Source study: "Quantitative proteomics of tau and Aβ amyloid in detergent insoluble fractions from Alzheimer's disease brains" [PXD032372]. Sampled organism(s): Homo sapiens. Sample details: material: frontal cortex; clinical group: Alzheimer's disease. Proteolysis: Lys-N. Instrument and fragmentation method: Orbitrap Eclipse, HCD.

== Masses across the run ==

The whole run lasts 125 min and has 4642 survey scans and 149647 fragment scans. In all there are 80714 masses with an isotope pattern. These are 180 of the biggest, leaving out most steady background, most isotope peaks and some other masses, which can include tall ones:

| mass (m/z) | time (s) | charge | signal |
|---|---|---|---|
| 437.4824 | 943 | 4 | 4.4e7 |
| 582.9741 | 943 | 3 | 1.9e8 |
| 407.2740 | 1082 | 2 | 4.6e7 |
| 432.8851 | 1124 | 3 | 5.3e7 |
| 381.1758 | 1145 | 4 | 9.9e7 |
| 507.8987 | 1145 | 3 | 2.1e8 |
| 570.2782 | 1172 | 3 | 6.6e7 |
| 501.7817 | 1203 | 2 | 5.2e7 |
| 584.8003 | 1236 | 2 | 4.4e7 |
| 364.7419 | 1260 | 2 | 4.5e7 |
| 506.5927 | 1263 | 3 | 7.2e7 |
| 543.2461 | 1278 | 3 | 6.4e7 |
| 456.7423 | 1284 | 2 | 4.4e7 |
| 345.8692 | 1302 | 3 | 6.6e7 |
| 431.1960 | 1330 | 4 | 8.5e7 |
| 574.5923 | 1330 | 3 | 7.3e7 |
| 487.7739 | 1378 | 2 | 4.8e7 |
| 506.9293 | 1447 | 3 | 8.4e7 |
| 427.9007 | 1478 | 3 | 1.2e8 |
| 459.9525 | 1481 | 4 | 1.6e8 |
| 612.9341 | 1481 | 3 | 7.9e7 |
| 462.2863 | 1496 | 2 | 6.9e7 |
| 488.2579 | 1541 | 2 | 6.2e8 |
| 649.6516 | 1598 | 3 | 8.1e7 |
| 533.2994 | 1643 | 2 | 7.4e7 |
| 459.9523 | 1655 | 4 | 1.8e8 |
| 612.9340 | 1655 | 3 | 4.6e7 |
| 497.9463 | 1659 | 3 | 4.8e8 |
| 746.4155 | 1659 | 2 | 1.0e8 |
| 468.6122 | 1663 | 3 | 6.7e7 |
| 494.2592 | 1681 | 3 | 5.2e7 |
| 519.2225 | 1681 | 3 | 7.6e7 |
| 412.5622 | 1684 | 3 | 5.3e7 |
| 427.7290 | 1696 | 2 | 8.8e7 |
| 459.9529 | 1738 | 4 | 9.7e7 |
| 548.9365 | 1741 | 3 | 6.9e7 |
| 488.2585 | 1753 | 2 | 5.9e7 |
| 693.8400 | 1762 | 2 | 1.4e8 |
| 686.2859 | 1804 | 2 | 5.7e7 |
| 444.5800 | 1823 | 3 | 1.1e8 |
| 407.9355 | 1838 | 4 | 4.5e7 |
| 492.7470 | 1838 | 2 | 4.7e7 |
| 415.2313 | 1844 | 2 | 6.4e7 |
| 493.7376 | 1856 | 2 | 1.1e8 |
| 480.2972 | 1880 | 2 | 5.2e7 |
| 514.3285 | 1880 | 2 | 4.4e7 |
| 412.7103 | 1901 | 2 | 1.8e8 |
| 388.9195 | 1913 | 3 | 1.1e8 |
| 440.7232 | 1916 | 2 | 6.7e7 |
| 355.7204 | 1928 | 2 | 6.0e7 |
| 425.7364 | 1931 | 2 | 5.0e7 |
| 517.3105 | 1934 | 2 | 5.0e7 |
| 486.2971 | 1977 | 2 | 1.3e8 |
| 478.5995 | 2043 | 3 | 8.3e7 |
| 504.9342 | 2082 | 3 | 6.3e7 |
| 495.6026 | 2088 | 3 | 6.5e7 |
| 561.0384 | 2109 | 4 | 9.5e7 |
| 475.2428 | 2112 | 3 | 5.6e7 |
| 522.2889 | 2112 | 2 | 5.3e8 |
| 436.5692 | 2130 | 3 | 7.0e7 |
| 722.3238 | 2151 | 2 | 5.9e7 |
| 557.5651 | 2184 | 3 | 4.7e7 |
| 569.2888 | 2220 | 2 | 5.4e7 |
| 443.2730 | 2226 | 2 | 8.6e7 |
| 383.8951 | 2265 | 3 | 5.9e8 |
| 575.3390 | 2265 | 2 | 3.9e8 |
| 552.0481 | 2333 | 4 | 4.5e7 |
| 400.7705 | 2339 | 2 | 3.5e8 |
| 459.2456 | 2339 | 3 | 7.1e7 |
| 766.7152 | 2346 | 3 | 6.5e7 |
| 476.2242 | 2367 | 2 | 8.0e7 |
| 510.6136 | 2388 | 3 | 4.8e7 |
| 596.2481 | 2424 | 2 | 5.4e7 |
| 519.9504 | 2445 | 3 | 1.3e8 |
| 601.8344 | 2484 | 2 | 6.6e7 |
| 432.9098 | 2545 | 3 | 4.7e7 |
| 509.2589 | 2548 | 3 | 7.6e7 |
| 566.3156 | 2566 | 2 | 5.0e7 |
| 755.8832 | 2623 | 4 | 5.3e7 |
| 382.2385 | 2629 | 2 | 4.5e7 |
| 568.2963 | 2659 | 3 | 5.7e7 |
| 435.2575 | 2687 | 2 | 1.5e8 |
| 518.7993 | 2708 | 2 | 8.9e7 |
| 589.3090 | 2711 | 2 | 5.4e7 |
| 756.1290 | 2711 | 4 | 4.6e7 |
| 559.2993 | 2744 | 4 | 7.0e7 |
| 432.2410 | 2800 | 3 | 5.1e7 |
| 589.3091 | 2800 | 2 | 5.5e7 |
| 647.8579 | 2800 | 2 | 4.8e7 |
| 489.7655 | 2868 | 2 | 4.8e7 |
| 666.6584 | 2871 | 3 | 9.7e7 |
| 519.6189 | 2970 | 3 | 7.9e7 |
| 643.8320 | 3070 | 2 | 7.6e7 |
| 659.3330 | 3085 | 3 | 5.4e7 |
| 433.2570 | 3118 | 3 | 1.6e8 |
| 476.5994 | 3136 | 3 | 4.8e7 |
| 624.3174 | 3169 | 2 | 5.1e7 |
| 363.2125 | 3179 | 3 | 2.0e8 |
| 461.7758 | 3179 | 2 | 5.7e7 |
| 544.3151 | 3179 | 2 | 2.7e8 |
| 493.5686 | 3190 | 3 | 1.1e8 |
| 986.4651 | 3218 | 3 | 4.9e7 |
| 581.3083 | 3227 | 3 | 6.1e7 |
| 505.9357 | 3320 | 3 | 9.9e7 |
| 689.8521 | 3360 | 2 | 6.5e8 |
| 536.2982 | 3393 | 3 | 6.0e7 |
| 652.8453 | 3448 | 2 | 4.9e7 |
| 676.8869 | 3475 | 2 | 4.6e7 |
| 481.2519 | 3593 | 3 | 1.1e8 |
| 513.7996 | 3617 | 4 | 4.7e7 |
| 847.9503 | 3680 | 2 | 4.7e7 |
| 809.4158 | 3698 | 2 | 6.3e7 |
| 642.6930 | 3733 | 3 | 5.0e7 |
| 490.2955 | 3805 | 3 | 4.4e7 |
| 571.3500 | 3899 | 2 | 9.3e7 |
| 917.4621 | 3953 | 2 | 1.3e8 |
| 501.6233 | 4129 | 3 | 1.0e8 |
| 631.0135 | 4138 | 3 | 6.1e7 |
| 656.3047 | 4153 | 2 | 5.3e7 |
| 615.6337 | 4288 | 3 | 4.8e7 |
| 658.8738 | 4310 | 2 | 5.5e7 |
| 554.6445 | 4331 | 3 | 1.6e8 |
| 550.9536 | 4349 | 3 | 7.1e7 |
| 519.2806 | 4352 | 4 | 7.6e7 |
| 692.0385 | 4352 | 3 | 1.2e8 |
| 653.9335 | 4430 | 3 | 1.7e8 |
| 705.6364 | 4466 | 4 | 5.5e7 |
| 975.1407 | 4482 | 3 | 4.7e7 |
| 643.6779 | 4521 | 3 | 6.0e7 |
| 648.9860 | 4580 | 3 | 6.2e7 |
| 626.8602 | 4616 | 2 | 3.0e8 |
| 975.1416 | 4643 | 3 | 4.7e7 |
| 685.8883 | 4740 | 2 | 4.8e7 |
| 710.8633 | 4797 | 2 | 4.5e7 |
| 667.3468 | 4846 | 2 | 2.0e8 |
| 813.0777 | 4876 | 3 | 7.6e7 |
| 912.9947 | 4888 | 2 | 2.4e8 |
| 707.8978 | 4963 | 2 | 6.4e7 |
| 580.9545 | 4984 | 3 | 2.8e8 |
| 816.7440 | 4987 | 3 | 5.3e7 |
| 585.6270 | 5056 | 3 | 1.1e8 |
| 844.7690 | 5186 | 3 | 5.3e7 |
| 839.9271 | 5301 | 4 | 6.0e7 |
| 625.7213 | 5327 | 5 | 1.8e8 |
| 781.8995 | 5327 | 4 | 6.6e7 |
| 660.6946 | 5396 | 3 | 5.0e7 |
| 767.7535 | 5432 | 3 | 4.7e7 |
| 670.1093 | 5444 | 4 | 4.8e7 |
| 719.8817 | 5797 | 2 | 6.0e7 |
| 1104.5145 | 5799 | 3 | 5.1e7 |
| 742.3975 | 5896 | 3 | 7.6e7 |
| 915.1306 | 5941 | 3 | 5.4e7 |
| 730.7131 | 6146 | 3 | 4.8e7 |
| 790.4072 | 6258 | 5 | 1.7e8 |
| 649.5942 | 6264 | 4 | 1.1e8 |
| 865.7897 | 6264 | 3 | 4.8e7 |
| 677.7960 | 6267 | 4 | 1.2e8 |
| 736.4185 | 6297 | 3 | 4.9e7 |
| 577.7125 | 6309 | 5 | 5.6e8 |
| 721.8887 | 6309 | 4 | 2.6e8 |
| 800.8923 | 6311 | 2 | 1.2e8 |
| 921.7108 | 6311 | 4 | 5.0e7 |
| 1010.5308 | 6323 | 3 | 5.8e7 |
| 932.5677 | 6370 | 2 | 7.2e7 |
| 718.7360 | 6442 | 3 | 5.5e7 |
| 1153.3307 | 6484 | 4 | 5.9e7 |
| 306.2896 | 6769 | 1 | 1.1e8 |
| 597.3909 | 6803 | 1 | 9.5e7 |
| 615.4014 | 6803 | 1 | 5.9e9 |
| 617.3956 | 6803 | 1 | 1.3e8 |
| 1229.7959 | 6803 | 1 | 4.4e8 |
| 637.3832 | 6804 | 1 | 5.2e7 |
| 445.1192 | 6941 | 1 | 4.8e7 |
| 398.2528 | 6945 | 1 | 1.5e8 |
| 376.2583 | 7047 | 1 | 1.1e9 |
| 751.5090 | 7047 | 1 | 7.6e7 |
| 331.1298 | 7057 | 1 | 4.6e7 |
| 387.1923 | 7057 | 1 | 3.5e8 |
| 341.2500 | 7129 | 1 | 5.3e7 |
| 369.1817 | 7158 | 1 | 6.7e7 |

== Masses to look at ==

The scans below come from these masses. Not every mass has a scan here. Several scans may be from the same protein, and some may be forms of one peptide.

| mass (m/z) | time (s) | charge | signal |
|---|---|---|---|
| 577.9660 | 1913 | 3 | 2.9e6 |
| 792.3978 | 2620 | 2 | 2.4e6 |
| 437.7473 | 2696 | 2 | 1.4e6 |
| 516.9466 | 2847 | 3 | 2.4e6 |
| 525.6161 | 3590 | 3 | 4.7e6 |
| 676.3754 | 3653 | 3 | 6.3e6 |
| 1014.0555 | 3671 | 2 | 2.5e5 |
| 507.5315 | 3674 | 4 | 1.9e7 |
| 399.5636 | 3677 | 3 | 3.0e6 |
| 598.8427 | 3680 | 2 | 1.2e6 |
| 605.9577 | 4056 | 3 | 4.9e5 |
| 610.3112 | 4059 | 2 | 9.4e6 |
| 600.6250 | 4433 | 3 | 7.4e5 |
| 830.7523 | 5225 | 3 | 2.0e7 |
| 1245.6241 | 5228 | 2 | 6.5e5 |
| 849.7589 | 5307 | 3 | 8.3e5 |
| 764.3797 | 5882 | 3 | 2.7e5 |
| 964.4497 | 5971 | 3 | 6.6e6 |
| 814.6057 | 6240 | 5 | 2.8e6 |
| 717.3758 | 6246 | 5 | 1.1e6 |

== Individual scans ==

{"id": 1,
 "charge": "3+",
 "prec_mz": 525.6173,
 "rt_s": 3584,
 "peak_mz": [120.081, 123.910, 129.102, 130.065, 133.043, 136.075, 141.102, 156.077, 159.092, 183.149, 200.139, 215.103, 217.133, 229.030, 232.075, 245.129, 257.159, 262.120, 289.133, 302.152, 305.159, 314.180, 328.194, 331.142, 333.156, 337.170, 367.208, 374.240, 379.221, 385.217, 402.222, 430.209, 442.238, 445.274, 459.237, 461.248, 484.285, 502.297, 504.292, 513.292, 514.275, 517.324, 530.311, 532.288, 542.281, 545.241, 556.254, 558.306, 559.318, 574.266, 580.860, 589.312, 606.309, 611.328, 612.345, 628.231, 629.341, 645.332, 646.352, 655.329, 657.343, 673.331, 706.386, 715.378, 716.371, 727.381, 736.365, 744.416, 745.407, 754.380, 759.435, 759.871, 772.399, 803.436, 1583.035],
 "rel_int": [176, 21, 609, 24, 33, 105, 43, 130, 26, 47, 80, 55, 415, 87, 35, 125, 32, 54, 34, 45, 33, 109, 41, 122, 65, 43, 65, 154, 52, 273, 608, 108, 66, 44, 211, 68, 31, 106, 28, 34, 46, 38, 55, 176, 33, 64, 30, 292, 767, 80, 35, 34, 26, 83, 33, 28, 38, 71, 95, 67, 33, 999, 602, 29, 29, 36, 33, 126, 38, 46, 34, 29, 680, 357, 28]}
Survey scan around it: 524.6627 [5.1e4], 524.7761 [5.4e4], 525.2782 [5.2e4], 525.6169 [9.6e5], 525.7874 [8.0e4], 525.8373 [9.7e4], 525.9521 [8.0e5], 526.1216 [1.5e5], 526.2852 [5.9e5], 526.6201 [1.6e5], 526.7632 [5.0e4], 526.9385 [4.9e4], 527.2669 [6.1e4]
Match: KC(+57.02)AVVDVPFGGAKAGV
Estimated confidence: confident
Next best: none found
Labelled peaks: 374.24 y4, 445.27 y5, 502.30 y6, 559.32 y7, 706.39 y8, 803.44 y9, 402.22 y9²⁺, 289.13 b2, 459.24 b4, 558.31 b5, 673.33 b6, 337.17 b6²⁺, 772.40 b7, 530.31 a5, 645.33 a6, 200.14 int. AK, 215.10 int. VD, 217.13 int. PF-CO, 232.08 int. C(+57.02)A, 245.13 int. PF, 257.16 int. GAK, 262.12 int. FGG, 302.15 int. PFG, 314.18 int. GGAK, 328.19 int. GAKA, 331.14 int. C(+57.02)AV, 333.16 int. FGGA, 430.21 int. C(+57.02)AVV, 120.08 imm(F), 133.04 imm(C(cam))

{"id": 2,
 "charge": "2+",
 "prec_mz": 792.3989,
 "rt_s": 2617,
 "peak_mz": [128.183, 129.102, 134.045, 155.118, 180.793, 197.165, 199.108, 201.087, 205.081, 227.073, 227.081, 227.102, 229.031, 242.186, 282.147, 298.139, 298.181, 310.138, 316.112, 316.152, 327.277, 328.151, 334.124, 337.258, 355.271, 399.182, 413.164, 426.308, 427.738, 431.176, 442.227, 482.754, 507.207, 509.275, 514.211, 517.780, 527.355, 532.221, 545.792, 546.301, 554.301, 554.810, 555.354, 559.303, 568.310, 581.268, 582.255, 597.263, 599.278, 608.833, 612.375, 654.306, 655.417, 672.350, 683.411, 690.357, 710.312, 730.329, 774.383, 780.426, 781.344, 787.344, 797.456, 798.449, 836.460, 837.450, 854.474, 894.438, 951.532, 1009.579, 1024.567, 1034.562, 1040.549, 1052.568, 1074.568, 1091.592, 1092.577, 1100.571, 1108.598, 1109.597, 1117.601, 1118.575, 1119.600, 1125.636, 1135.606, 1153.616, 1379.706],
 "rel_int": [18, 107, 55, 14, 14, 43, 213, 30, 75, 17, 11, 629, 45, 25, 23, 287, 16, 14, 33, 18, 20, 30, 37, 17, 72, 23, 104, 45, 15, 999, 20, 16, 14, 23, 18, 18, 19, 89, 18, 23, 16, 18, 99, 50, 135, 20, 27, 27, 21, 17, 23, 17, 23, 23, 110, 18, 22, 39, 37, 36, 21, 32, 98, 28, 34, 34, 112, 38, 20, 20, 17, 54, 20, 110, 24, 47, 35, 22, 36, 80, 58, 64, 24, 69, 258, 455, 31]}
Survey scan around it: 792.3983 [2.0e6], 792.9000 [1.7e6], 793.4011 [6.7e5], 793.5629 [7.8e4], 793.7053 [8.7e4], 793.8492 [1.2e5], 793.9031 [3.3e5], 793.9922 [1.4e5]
Match: KIIAEGANGPTTPEAD
Estimated confidence: confident
Next best: none found
Labelled peaks: 134.05 y1, 205.08 y2, 334.12 y3, 431.18 y4, 532.22 y5, 730.33 y7, 787.34 y8, 242.19 b2, 355.27 b3, 426.31 b4, 555.35 b5, 612.38 b6, 683.41 b7, 797.46 b8, 854.47 b9, 427.74 b9²⁺, 951.53 b10, 1052.57 b11, 1153.62 b12, 1379.71 b14, 690.36 b14²⁺, 316.11 y3-H2O, 413.16 y4-H2O, 514.21 y5-H2O, 337.26 b3-H2O, 780.43 b8-NH3, 836.46 b9-H2O, 837.45 b9-NH3, 1034.56 b11-H2O, 517.78 b11-H2O²⁺, 1135.61 b12-H2O, 568.31 b12-H2O²⁺, 327.28 a3, 527.36 a5, 655.42 a7, 199.11 int. PT, 201.09 int. AE, 227.10 int. PE, 298.14 int. PEA, 310.14 int. TPE-H2O, 328.15 int. TPE

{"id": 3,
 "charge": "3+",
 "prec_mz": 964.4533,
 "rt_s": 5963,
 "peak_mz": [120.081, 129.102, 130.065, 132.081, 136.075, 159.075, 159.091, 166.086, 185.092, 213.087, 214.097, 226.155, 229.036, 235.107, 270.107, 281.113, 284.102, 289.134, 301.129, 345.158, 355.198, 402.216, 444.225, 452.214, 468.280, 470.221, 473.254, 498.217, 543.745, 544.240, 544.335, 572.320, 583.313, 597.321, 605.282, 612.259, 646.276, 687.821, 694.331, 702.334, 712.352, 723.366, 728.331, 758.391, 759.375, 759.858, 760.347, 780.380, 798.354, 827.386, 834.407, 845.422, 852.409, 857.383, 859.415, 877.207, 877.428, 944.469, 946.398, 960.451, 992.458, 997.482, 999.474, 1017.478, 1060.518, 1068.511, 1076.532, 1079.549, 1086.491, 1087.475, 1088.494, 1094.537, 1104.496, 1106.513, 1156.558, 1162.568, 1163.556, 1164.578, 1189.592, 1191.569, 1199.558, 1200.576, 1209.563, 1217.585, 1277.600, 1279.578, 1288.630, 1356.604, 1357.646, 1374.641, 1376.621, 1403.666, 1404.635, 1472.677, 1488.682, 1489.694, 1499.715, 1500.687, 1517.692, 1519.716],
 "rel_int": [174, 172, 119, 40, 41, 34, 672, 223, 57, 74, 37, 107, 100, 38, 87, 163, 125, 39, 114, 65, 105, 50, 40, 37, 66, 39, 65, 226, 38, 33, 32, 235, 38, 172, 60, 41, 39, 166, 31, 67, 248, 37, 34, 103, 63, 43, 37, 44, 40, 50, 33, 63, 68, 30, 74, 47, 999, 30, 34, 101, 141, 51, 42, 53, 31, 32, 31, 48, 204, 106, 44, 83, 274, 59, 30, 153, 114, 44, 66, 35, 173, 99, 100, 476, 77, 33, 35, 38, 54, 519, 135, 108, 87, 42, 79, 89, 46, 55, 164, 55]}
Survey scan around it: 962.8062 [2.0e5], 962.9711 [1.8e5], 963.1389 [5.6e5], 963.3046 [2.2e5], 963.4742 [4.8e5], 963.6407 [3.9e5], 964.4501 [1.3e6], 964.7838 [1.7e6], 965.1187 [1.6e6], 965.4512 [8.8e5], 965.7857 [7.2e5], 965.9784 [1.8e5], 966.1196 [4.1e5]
Match: KC(+57.02)IAVGESDGSIWNPDGIDPKELEDF
Estimated confidence: confident
Next best: none found
Labelled peaks: 166.09 y1, 281.11 y2, 780.38 y6, 877.43 y7, 992.46 y8, 1162.57 y10, 1277.60 y11, 1374.64 y12, 687.82 y12²⁺, 1488.68 y13, 289.13 b2, 402.22 b3, 473.25 b4, 572.32 b5, 758.39 b7, 845.42 b8, 960.45 b9, 1017.48 b10, 1104.50 b11, 1217.59 b12, 1403.67 b13, 702.33 b13²⁺, 1517.69 b14, 859.42 y7-H2O, 999.47 b10-H2O, 1086.49 b11-H2O, 1087.48 b11-NH3, 543.75 b11-H2O²⁺, 544.24 b11-NH3²⁺, 1199.56 b12-H2O, 1200.58 b12-NH3, 1499.72 b14-H2O, 1500.69 b14-NH3, 1189.59 a12, 185.09 int. PD-CO, 213.09 int. PD, 226.16 int. PK, 270.11 int. PDG, 301.13 int. WN, 345.16 int. C(+57.02)IA, 355.20 int. PKE, 444.23 int. C(+57.02)IAV, 468.28 int. PKEL, 470.22 int. DPKE, 498.22 int. PDGID, 597.32 int. PKELE, 712.35 int. PKELED, 120.08 imm(F), 159.09 imm(W), 1489.69 y13 13C

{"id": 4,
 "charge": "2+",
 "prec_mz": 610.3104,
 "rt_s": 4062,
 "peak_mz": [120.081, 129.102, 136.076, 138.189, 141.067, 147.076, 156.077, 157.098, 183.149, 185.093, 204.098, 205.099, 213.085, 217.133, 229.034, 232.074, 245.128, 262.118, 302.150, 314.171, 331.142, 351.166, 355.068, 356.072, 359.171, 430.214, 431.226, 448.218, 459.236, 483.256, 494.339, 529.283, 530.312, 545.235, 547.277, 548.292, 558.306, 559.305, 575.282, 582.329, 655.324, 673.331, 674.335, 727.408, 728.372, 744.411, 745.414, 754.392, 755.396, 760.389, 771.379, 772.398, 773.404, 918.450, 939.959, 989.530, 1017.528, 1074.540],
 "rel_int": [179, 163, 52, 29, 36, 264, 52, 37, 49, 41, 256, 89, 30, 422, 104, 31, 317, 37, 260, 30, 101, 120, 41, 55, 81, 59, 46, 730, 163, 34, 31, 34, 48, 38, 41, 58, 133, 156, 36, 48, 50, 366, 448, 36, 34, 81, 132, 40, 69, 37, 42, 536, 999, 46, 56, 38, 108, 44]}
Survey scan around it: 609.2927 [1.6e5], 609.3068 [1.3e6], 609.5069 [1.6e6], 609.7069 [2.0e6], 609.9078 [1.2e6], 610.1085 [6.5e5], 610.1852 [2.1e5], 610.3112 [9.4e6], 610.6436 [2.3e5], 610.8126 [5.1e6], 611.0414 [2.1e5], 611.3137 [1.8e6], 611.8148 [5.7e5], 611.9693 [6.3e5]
Relative to scan 1, this peptide measures about 355.22 Da lighter. Recurring here: that scan's b4, b5, b6 and b7. Moved by the same mass: that scan's y6 to 147.08 (y2 here), y7 to 204.10 (y3 here), y8 to 351.17 (y4 here), y9 to 448.22 (y5 here).
Match: KC(+57.02)AVVDVPFGGA
Estimated confidence: confident
Next best: none found
Labelled peaks: 147.08 y2, 204.10 y3, 351.17 y4, 448.22 y5, 459.24 b4, 558.31 b5, 673.33 b6, 772.40 b7, 655.32 b6-H2O, 754.39 b7-H2O, 530.31 a5, 262.12 int. FGG, 302.15 int. PFG, 314.17 int. VVD, 331.14 int. C(+57.02)AV, 359.17 int. PFGG, 430.21 int. C(+57.02)AVV, 120.08 imm(F)

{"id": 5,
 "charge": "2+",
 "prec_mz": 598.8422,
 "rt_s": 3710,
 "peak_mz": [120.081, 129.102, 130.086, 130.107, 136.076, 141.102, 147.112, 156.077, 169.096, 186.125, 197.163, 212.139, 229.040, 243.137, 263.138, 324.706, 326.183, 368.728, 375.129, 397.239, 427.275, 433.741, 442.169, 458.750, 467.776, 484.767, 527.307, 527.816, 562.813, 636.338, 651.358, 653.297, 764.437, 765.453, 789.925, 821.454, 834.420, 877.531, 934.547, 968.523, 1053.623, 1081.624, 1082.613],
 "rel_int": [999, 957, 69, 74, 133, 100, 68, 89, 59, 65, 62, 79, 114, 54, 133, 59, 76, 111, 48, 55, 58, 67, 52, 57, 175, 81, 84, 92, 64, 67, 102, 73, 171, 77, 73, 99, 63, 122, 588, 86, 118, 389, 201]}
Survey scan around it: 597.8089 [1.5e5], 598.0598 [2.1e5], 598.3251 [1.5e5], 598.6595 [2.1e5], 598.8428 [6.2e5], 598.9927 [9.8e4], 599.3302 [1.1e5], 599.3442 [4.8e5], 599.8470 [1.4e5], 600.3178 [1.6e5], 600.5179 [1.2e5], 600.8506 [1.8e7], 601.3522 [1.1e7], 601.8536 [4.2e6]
Match: KLQHGSILGFP
Estimated confidence: confident
Next best: none found
Labelled peaks: 263.14 y2, 651.36 b6, 326.18 b6²⁺, 764.44 b7, 877.53 b8, 934.55 b9, 467.78 b9²⁺, 1081.62 b10, 1053.62 a10, 120.08 imm(F)

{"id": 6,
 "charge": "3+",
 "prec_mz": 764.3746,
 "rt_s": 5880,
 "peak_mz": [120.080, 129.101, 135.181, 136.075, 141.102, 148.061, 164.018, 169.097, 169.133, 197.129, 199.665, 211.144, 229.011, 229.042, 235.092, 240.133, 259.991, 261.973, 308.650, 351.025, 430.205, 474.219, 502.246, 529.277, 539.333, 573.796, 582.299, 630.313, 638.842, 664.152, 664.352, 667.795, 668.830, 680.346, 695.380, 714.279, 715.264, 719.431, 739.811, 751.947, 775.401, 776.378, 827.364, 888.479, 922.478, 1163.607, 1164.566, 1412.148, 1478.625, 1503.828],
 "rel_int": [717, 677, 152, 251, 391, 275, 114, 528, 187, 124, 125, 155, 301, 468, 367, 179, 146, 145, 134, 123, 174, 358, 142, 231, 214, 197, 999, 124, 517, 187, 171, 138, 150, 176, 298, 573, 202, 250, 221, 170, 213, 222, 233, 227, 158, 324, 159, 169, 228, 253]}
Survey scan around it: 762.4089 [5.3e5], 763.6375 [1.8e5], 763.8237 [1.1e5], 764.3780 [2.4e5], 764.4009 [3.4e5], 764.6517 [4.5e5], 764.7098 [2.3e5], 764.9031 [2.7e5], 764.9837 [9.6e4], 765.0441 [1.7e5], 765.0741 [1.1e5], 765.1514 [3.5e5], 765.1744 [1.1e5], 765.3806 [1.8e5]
Match: KPYEGSILEADC(+57.02)DILIPAASE
Estimated confidence: fairly confident
Next best: none found
Labelled peaks: 148.06 y1, 235.09 y2, 474.22 y5, 775.40 b7, 888.48 b8, 1478.63 b13, 136.08 imm(Y)

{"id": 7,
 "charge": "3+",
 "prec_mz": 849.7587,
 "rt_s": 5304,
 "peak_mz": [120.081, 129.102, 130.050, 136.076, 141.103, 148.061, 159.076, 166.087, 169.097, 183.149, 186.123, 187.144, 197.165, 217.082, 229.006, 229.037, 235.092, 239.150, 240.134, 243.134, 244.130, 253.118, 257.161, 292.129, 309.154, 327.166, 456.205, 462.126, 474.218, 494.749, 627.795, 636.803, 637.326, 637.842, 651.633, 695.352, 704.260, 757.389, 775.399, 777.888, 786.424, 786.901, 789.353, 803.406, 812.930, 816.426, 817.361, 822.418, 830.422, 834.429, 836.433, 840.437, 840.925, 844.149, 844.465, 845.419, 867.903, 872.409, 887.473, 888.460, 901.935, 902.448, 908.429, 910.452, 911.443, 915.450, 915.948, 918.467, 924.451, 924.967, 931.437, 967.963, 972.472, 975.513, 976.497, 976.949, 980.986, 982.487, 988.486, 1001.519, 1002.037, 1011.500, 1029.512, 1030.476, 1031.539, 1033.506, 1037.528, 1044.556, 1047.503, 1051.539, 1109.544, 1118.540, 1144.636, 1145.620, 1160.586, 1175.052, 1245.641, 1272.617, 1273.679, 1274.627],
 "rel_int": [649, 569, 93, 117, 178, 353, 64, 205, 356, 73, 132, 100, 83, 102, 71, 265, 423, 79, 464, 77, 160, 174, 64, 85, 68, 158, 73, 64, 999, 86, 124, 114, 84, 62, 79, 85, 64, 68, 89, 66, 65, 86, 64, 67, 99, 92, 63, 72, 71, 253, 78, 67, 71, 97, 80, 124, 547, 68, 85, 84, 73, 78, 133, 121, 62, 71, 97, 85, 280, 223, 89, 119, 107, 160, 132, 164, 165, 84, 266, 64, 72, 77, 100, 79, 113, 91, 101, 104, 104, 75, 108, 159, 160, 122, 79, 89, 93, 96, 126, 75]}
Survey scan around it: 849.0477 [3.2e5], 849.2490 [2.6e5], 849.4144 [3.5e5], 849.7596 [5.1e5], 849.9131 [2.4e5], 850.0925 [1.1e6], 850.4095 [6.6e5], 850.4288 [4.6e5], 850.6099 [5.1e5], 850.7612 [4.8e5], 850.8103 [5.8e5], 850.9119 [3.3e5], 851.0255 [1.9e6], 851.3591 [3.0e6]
Match: (+57.02)-KAKPYEGSILEADC(+57.02)DILIPAASE
Estimated confidence: tentative
Next best: K(+57.02)AKPYEGSILEADC(+57.02)DILIPAASE (doubtful)
Labelled peaks (top candidate): 148.06 y1, 235.09 y2, 474.22 y5, 186.12 b1, 257.16 b2, 918.47 b8, 1144.64 b10, 1273.68 b11, 867.90 b15²⁺, 924.45 b16²⁺, 980.99 b17²⁺, 1037.53 b18²⁺, 130.05 y1-H2O, 217.08 y2-H2O, 456.21 y5-H2O, 239.15 b2-H2O, 240.13 b2-NH3, 120.08 b2-H2O²⁺, 757.39 b6-NH3, 972.47 b17-NH3²⁺, 327.17 int. PAAS, 462.13 int. ADC(+57.02)D, 136.08 imm(Y)

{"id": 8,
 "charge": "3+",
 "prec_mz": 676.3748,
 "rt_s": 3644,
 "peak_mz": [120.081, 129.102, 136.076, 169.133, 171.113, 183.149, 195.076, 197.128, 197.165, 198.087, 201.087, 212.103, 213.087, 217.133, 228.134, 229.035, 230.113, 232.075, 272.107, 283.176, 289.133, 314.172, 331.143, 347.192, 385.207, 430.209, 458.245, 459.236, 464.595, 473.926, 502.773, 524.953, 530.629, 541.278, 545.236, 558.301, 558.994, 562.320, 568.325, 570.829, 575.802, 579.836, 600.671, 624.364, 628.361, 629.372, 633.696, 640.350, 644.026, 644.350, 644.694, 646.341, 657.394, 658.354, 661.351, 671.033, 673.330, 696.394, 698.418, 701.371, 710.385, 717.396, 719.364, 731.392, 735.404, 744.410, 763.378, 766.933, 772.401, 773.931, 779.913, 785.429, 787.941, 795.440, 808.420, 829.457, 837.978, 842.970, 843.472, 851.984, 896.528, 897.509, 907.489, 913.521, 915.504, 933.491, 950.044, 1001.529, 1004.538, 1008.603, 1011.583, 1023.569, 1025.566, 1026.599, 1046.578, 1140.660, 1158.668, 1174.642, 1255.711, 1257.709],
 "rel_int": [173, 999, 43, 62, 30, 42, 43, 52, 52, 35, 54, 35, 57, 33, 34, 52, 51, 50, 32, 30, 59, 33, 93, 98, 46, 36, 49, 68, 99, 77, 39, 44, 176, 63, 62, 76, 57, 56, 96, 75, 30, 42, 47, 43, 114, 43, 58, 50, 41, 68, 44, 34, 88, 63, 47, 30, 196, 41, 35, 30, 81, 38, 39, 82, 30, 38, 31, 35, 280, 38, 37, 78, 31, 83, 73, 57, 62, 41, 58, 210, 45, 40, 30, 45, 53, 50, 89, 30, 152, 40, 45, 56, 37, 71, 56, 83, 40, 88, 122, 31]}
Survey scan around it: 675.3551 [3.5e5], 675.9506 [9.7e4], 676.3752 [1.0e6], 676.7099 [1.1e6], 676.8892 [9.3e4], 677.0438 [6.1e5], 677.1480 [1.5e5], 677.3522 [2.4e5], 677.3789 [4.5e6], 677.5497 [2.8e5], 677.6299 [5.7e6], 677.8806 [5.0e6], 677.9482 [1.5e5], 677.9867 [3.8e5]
Relative to scan 1, this peptide measures about 452.27 Da heavier. The peaks in common include scan 1's b2, b4, b5, b6 and b7. Moved by the same mass, divided by the ion's charge: scan 1's y7 to 1011.58 (y11 here), y8 to 1158.67 (y12 here), y9 to 1255.71 (y13 here), y9²⁺ to 628.36 (y13²⁺ here).
Match: KC(+57.02)AVVDVPFGGAKAGVKINP
Estimated confidence: confident
Next best: none found
Labelled peaks: 230.11 y2, 698.42 y7, 1011.58 y11, 1158.67 y12, 579.84 y12²⁺, 1255.71 y13, 628.36 y13²⁺, 735.40 y15²⁺, 289.13 b2, 459.24 b4, 558.30 b5, 673.33 b6, 772.40 b7, 842.97 b17²⁺, 212.10 y2-H2O, 213.09 y2-NH3, 272.11 b2-NH3, 541.28 b5-NH3, 744.41 a7, 228.13 int. AGV, 314.17 int. VVD, 331.14 int. C(+57.02)AV, 385.21 int. AVVD, 430.21 int. C(+57.02)AVV, 120.08 imm(F), 843.47 b17²⁺ 13C

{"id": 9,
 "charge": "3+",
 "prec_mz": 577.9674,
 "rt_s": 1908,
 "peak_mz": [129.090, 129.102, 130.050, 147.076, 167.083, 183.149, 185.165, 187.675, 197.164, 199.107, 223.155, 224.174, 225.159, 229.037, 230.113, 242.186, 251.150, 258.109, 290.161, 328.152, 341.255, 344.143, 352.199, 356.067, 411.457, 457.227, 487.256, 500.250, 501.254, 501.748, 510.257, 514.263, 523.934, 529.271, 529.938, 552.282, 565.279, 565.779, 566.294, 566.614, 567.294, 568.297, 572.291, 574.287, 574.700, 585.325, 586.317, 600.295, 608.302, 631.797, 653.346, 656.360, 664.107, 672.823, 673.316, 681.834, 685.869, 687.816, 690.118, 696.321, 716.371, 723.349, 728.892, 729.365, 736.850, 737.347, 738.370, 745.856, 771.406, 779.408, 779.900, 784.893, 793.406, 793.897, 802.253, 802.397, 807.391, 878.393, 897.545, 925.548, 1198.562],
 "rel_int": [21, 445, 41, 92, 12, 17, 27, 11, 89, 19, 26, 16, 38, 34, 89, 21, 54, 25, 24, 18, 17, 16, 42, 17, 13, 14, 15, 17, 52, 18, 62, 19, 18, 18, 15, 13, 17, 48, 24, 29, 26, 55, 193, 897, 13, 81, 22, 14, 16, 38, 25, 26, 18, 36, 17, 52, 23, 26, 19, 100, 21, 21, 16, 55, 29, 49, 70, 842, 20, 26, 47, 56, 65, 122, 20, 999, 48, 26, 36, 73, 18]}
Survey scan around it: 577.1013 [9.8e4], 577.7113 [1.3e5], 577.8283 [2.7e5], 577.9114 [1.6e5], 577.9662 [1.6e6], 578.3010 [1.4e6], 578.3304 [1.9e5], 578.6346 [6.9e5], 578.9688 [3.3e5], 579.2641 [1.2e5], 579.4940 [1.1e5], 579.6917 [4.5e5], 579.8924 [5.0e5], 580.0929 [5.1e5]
Match: KLVEDLRTRESEEQ
Estimated confidence: confident
Next best: none found
Labelled peaks: 147.08 y1, 878.39 y7, 574.29 y9²⁺, 631.80 y10²⁺, 696.32 y11²⁺, 745.86 y12²⁺, 802.40 y13²⁺, 242.19 b2, 341.26 b3, 585.33 b5, 728.89 b12²⁺, 793.41 b13²⁺, 130.05 y1-NH3, 258.11 y2-H2O, 565.28 y9-H2O²⁺, 565.78 y9-NH3²⁺, 687.82 y11-NH3²⁺, 736.85 y12-H2O²⁺, 737.35 y12-NH3²⁺, 224.17 b2-H2O, 225.16 b2-NH3, 568.30 b5-NH3, 784.89 b13-NH3²⁺, 572.29 parent-NH3³⁺, 344.14 int. VED, 457.23 int. LVED, 514.26 int. EDLR

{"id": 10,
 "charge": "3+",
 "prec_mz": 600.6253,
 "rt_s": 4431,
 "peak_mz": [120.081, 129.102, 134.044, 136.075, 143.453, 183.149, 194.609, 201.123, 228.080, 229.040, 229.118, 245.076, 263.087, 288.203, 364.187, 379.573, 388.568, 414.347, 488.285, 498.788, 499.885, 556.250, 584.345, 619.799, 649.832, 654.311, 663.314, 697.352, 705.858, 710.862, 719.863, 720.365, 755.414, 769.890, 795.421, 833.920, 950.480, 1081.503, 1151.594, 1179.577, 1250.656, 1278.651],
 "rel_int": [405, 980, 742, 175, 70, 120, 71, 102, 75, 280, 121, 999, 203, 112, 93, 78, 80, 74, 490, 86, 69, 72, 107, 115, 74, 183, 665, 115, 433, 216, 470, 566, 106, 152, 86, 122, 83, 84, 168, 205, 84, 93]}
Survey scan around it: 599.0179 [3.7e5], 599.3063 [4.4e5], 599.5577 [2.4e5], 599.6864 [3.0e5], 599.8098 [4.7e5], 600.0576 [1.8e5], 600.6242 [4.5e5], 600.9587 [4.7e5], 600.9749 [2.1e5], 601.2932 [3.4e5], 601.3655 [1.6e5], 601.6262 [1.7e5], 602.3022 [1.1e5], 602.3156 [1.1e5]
Match: KMVEGFFDRGASIVED
Estimated confidence: fairly confident
Next best: none found
Labelled peaks: 134.04 y1, 263.09 y2, 619.80 b11²⁺, 663.31 b12²⁺, 719.86 b13²⁺, 833.92 b15²⁺, 245.08 y2-H2O, 654.31 b12-H2O²⁺, 710.86 b13-H2O²⁺, 201.12 int. SI, 229.12 int. VE, 120.08 imm(F), 720.37 b13²⁺ 13C

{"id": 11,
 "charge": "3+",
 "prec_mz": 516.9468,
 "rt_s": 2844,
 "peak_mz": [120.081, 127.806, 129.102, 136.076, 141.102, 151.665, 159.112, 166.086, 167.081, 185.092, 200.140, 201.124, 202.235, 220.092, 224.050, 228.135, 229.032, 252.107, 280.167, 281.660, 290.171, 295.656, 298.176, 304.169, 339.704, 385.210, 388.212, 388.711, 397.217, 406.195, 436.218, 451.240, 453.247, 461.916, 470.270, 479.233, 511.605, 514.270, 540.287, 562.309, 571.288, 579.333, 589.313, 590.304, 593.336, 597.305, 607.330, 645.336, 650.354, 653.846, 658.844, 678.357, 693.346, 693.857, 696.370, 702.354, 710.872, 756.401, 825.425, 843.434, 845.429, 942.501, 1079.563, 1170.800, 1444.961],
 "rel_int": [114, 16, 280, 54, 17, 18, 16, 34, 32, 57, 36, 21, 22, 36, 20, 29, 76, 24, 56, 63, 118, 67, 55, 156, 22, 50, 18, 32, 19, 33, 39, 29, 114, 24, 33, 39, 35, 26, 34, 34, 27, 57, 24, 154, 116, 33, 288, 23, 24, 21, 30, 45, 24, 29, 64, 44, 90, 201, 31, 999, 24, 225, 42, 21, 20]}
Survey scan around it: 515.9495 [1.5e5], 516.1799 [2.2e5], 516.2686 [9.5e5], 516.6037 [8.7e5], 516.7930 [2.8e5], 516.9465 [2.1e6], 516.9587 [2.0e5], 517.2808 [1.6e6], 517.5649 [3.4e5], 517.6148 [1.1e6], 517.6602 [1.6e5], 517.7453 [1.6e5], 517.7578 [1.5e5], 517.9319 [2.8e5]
Match: KNLNHVSYGRLTF
Estimated confidence: confident
Next best: none found
Labelled peaks: 166.09 y1, 593.34 y5, 756.40 y6, 843.43 y7, 942.50 y8, 1079.56 y9, 540.29 y9²⁺, 597.31 y10²⁺, 653.85 y11²⁺, 710.87 y12²⁺, 470.27 b4, 607.33 b5, 304.17 b5²⁺, 397.22 b7²⁺, 825.43 y7-H2O, 645.34 y11-NH3²⁺, 702.35 y12-NH3²⁺, 453.25 b4-NH3, 589.31 b5-H2O, 590.30 b5-NH3, 295.66 b5-NH3²⁺, 388.21 b7-H2O²⁺, 388.71 b7-NH3²⁺, 579.33 a5, 200.14 int. NL-CO, 228.14 int. NL, 252.11 int. NH, 479.23 int. NLNH, 120.08 imm(F), 136.08 imm(Y)

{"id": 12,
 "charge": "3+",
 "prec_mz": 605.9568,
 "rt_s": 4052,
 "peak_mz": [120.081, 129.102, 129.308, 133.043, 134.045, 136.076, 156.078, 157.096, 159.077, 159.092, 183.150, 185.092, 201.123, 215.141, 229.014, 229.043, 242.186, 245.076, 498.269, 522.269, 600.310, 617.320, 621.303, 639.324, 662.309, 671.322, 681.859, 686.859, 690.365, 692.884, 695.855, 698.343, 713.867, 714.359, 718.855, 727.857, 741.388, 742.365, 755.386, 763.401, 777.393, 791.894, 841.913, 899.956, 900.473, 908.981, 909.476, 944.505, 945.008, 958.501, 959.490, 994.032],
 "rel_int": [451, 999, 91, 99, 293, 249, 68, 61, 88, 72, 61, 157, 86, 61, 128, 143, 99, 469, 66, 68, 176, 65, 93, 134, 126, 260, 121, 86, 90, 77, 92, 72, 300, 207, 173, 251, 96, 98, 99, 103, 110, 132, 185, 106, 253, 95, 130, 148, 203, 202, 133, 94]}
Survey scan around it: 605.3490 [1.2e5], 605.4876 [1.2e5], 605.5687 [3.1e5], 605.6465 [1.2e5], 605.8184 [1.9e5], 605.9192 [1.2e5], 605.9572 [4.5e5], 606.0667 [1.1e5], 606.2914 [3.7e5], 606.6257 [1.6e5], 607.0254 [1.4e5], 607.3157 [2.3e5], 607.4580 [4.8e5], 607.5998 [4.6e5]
Against scan 10, this peptide measures about 15.99 Da heavier. Recurring here: that scan's y1. Shifted by that mass, divided by the ion's charge: that scan's b12²⁺ to 671.32, b13²⁺ to 727.86, b15²⁺ to 841.91.
Match: KM(+15.99)VEGFFDRGASIVED
Estimated confidence: fairly confident
Next best: none found
Labelled peaks: 134.05 y1, 671.32 b12²⁺, 727.86 b13²⁺, 777.39 b14²⁺, 841.91 b15²⁺, 245.08 y2-H2O, 662.31 b12-H2O²⁺, 718.86 b13-H2O²⁺, 120.08 imm(F)

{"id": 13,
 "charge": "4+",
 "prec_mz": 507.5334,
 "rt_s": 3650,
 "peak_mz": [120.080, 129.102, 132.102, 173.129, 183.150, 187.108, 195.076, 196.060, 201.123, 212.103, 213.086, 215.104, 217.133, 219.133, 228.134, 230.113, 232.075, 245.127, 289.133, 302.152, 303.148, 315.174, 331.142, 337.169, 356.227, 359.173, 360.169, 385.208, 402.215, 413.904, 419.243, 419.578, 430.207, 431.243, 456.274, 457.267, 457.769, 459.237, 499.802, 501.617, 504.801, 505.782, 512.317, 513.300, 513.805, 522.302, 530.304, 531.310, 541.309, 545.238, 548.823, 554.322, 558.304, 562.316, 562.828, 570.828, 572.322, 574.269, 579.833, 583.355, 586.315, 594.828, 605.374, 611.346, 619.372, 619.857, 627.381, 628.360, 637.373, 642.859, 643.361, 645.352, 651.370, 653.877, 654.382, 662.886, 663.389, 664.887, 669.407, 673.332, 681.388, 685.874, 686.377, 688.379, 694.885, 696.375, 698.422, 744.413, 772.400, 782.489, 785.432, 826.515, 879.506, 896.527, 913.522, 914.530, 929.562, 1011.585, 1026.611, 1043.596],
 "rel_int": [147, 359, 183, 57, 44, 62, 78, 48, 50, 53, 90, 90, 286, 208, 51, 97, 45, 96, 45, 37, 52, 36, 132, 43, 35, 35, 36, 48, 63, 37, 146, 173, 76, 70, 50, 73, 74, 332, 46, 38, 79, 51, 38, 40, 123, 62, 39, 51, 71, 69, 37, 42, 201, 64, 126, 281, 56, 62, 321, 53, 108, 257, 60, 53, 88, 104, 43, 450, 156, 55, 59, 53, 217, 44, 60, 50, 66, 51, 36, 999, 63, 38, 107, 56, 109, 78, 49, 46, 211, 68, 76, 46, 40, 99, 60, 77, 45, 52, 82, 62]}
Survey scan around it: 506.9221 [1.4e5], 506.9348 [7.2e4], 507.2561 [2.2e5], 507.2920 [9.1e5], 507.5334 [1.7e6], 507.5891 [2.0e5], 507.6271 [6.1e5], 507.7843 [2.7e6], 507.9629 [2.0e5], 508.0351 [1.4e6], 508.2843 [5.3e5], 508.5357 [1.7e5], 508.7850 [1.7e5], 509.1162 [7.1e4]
The same neutral mass as scan 8, at another charge and at about the same time. Recurring here: that scan's b5, b6, b7, y2, y7, y11, y12²⁺ and y13²⁺.
Match: KC(+57.02)AVVDVPFGGAKAGVKINP
Estimated confidence: confident
Next best: none found
Labelled peaks: 230.11 y2, 627.38 y6, 698.42 y7, 826.52 y8, 1011.59 y11, 579.83 y12²⁺, 628.36 y13²⁺, 419.24 y13³⁺, 289.13 b2, 360.17 b3, 459.24 b4, 558.30 b5, 673.33 b6, 337.17 b6²⁺, 772.40 b7, 562.32 b17³⁺, 212.10 y2-H2O, 213.09 y2-NH3, 681.39 y7-NH3, 431.24 a4, 228.13 int. AGV, 302.15 int. PFG, 331.14 int. C(+57.02)AV, 356.23 int. KIN, 359.17 int. PFGG, 385.21 int. AVVD, 430.21 int. C(+57.02)AVV, 120.08 imm(F), 419.58 y13³⁺ 13C

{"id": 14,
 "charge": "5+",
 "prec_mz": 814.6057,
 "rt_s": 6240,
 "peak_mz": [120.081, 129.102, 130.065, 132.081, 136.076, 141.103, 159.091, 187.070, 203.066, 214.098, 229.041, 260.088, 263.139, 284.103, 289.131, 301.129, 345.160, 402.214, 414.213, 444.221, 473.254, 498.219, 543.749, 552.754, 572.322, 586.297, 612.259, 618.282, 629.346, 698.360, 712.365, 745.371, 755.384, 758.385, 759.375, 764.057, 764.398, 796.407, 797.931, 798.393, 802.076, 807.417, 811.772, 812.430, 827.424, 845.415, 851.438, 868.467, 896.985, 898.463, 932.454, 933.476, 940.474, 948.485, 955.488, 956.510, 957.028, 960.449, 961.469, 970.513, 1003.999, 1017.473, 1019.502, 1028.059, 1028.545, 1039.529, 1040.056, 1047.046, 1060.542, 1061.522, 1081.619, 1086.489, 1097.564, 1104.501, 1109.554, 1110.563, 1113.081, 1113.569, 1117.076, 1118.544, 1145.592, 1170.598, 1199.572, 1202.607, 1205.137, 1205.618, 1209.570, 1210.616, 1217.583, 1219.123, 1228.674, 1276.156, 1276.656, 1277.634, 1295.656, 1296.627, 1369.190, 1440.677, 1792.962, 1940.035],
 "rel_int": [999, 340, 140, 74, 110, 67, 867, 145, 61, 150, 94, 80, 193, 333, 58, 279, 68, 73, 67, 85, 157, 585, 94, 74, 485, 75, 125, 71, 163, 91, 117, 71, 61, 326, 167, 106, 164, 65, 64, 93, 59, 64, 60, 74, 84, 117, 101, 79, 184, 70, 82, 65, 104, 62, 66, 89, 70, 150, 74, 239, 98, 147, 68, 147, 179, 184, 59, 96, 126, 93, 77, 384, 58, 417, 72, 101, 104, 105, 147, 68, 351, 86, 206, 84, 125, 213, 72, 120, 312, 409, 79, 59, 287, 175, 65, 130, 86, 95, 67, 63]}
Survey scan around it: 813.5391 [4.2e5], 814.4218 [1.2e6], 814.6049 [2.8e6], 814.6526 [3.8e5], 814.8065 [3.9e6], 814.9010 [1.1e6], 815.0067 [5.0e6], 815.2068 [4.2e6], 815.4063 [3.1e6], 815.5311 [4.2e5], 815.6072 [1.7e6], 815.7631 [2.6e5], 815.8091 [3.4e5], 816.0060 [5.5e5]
Compared with scan 3, this peptide measures about 1177.65 Da heavier. Shared peaks include that scan's b4, b5, b7, b8, b9, b10, b11 and b12. Moved by the same mass, divided by the ion's charge: that scan's y12²⁺ to 1276.66 (y23²⁺ here).
Match: KC(+57.02)IAVGESDGSIWNPDGIDPKELEDFKLQHGSILGFP
Estimated confidence: fairly confident
Next best: none found
Labelled peaks: 263.14 y2, 827.42 y8, 955.49 y9, 1028.06 y18²⁺, 1170.60 y21²⁺, 1276.66 y23²⁺, 851.44 y23³⁺, 1199.57 y33³⁺, 289.13 b2, 402.21 b3, 473.25 b4, 572.32 b5, 629.35 b6, 758.39 b7, 845.42 b8, 960.45 b9, 1017.47 b10, 1104.50 b11, 552.75 b11²⁺, 1217.58 b12, 1940.04 y17-H2O, 970.51 y17-H2O²⁺, 1219.12 y22-H2O²⁺, 414.21 b8-H2O²⁺, 1086.49 b11-H2O, 543.75 b11-H2O²⁺, 932.45 a9, 187.07 int. GE, 203.07 int. SD, 260.09 int. SDG, 301.13 int. WN, 345.16 int. C(+57.02)IA, 444.22 int. GSIW, 498.22 int. PDGID, 120.08 imm(F), 159.09 imm(W)

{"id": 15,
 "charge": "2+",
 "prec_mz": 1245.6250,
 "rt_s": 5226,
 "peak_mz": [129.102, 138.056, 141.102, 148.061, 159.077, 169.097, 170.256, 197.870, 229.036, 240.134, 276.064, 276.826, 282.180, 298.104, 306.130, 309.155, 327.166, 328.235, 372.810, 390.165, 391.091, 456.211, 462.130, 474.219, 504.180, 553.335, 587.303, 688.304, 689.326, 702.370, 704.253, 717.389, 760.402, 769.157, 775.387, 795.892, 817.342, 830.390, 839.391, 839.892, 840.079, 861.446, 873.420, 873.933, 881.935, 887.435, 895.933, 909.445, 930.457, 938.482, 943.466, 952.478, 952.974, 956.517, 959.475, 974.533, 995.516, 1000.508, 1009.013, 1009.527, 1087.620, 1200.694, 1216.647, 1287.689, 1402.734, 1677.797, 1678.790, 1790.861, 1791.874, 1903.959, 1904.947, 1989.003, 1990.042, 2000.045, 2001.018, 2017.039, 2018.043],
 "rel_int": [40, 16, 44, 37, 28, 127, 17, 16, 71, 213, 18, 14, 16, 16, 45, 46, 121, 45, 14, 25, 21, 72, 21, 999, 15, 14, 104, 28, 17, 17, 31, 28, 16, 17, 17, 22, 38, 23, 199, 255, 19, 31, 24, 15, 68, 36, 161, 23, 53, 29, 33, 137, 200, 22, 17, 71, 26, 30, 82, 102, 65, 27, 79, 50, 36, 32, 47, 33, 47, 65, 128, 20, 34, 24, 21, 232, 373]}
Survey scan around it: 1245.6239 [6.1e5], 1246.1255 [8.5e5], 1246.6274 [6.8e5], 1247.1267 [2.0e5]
Relative to scan 6, the neutral mass is about 199.13 Da heavier. Recurring here: that scan's y1 and y5. Shifted by that mass: scan 6's b7 to 974.53 (b9 here), b8 to 1087.62 (b10 here).
Match: KAKPYEGSILEADC(+57.02)DILIPAASE
Estimated confidence: confident
Next best: none found
Labelled peaks: 148.06 y1, 306.13 y3, 474.22 y5, 587.30 y6, 328.24 b3, 717.39 b6, 861.45 b8, 974.53 b9, 1087.62 b10, 1216.65 b11, 1287.69 b12, 1402.73 b13, 1677.80 b15, 839.39 b15²⁺, 1790.86 b16, 895.93 b16²⁺, 1903.96 b17, 952.48 b17²⁺, 2017.04 b18, 1009.01 b18²⁺, 456.21 y5-H2O, 956.52 b9-H2O, 830.39 b15-H2O²⁺, 887.44 b16-NH3²⁺, 943.47 b17-H2O²⁺, 1000.51 b18-NH3²⁺, 141.10 int. PA-CO, 159.08 int. AS, 169.10 int. PA, 240.13 int. PAA, 276.06 int. DC(+57.02), 282.18 int. IPA, 327.17 int. PAAS, 390.17 int. PYE, 391.09 int. DC(+57.02)D, 462.13 int. ADC(+57.02)D, 839.89 b15²⁺ 13C, 952.97 b17²⁺ 13C, 1678.79 b15 13C, 1791.87 b16 13C, 1904.95 b17 13C, 2018.04 b18 13C

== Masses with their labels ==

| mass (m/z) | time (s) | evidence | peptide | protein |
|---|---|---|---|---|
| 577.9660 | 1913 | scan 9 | KLVEDLRTRESEEQ | GLUD1 |
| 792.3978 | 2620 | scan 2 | KIIAEGANGPTTPEAD | GLUD1 (or a close relative) |
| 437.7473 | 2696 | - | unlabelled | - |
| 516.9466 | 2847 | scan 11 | KNLNHVSYGRLTF | GLUD1 (or a close relative) |
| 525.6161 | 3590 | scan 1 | KC(+57.02)AVVDVPFGGAKAGV | GLUD1 (or a close relative) |
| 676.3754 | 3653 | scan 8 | KC(+57.02)AVVDVPFGGAKAGVKINP | GLUD1 (or a close relative) |
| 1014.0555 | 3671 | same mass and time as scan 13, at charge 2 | KC(+57.02)AVVDVPFGGAKAGVKINP | GLUD1 (or a close relative) |
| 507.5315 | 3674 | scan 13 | KC(+57.02)AVVDVPFGGAKAGVKINP | GLUD1 (or a close relative) |
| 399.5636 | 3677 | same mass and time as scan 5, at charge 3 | KLQHGSILGFP | GLUD1 (or a close relative) |
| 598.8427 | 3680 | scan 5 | KLQHGSILGFP | GLUD1 (or a close relative) |
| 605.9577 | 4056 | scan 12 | KM(+15.99)VEGFFDRGASIVED | GLUD1 (or a close relative) |
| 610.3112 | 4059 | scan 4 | KC(+57.02)AVVDVPFGGA | GLUD1 (or a close relative) |
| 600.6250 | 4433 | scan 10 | KMVEGFFDRGASIVED | GLUD1 (or a close relative) |
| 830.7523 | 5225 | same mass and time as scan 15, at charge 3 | KAKPYEGSILEADC(+57.02)DILIPAASE | GLUD1 |
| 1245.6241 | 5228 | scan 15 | KAKPYEGSILEADC(+57.02)DILIPAASE | GLUD1 |
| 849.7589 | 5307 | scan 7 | (+57.02)-KAKPYEGSILEADC(+57.02)DILIPAASE (only a guess) | GLUD1, if the peptide is right |
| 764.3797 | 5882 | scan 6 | KPYEGSILEADC(+57.02)DILIPAASE | GLUD1 |
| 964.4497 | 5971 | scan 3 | KC(+57.02)IAVGESDGSIWNPDGIDPKELEDF | GLUD1 (or a close relative) |
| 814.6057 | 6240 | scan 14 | KC(+57.02)IAVGESDGSIWNPDGIDPKELEDFKLQHGSILGFP | GLUD1 (or a close relative) |
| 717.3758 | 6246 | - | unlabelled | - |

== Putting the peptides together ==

- Scans 1, 2, 3, 4, 5, 6, 8, 9, 10, 11, 12, 13, 14 and 15: 12 peptides of Glutamate dehydrogenase 1, mitochondrial (GLUD1, P00367). These scans cover residues 68-97, 171-190, 326-385, 399-414 and 444-456 of its 558 residues. 9 of the peptides could also come from a close relative. Scan 7 may belong here too.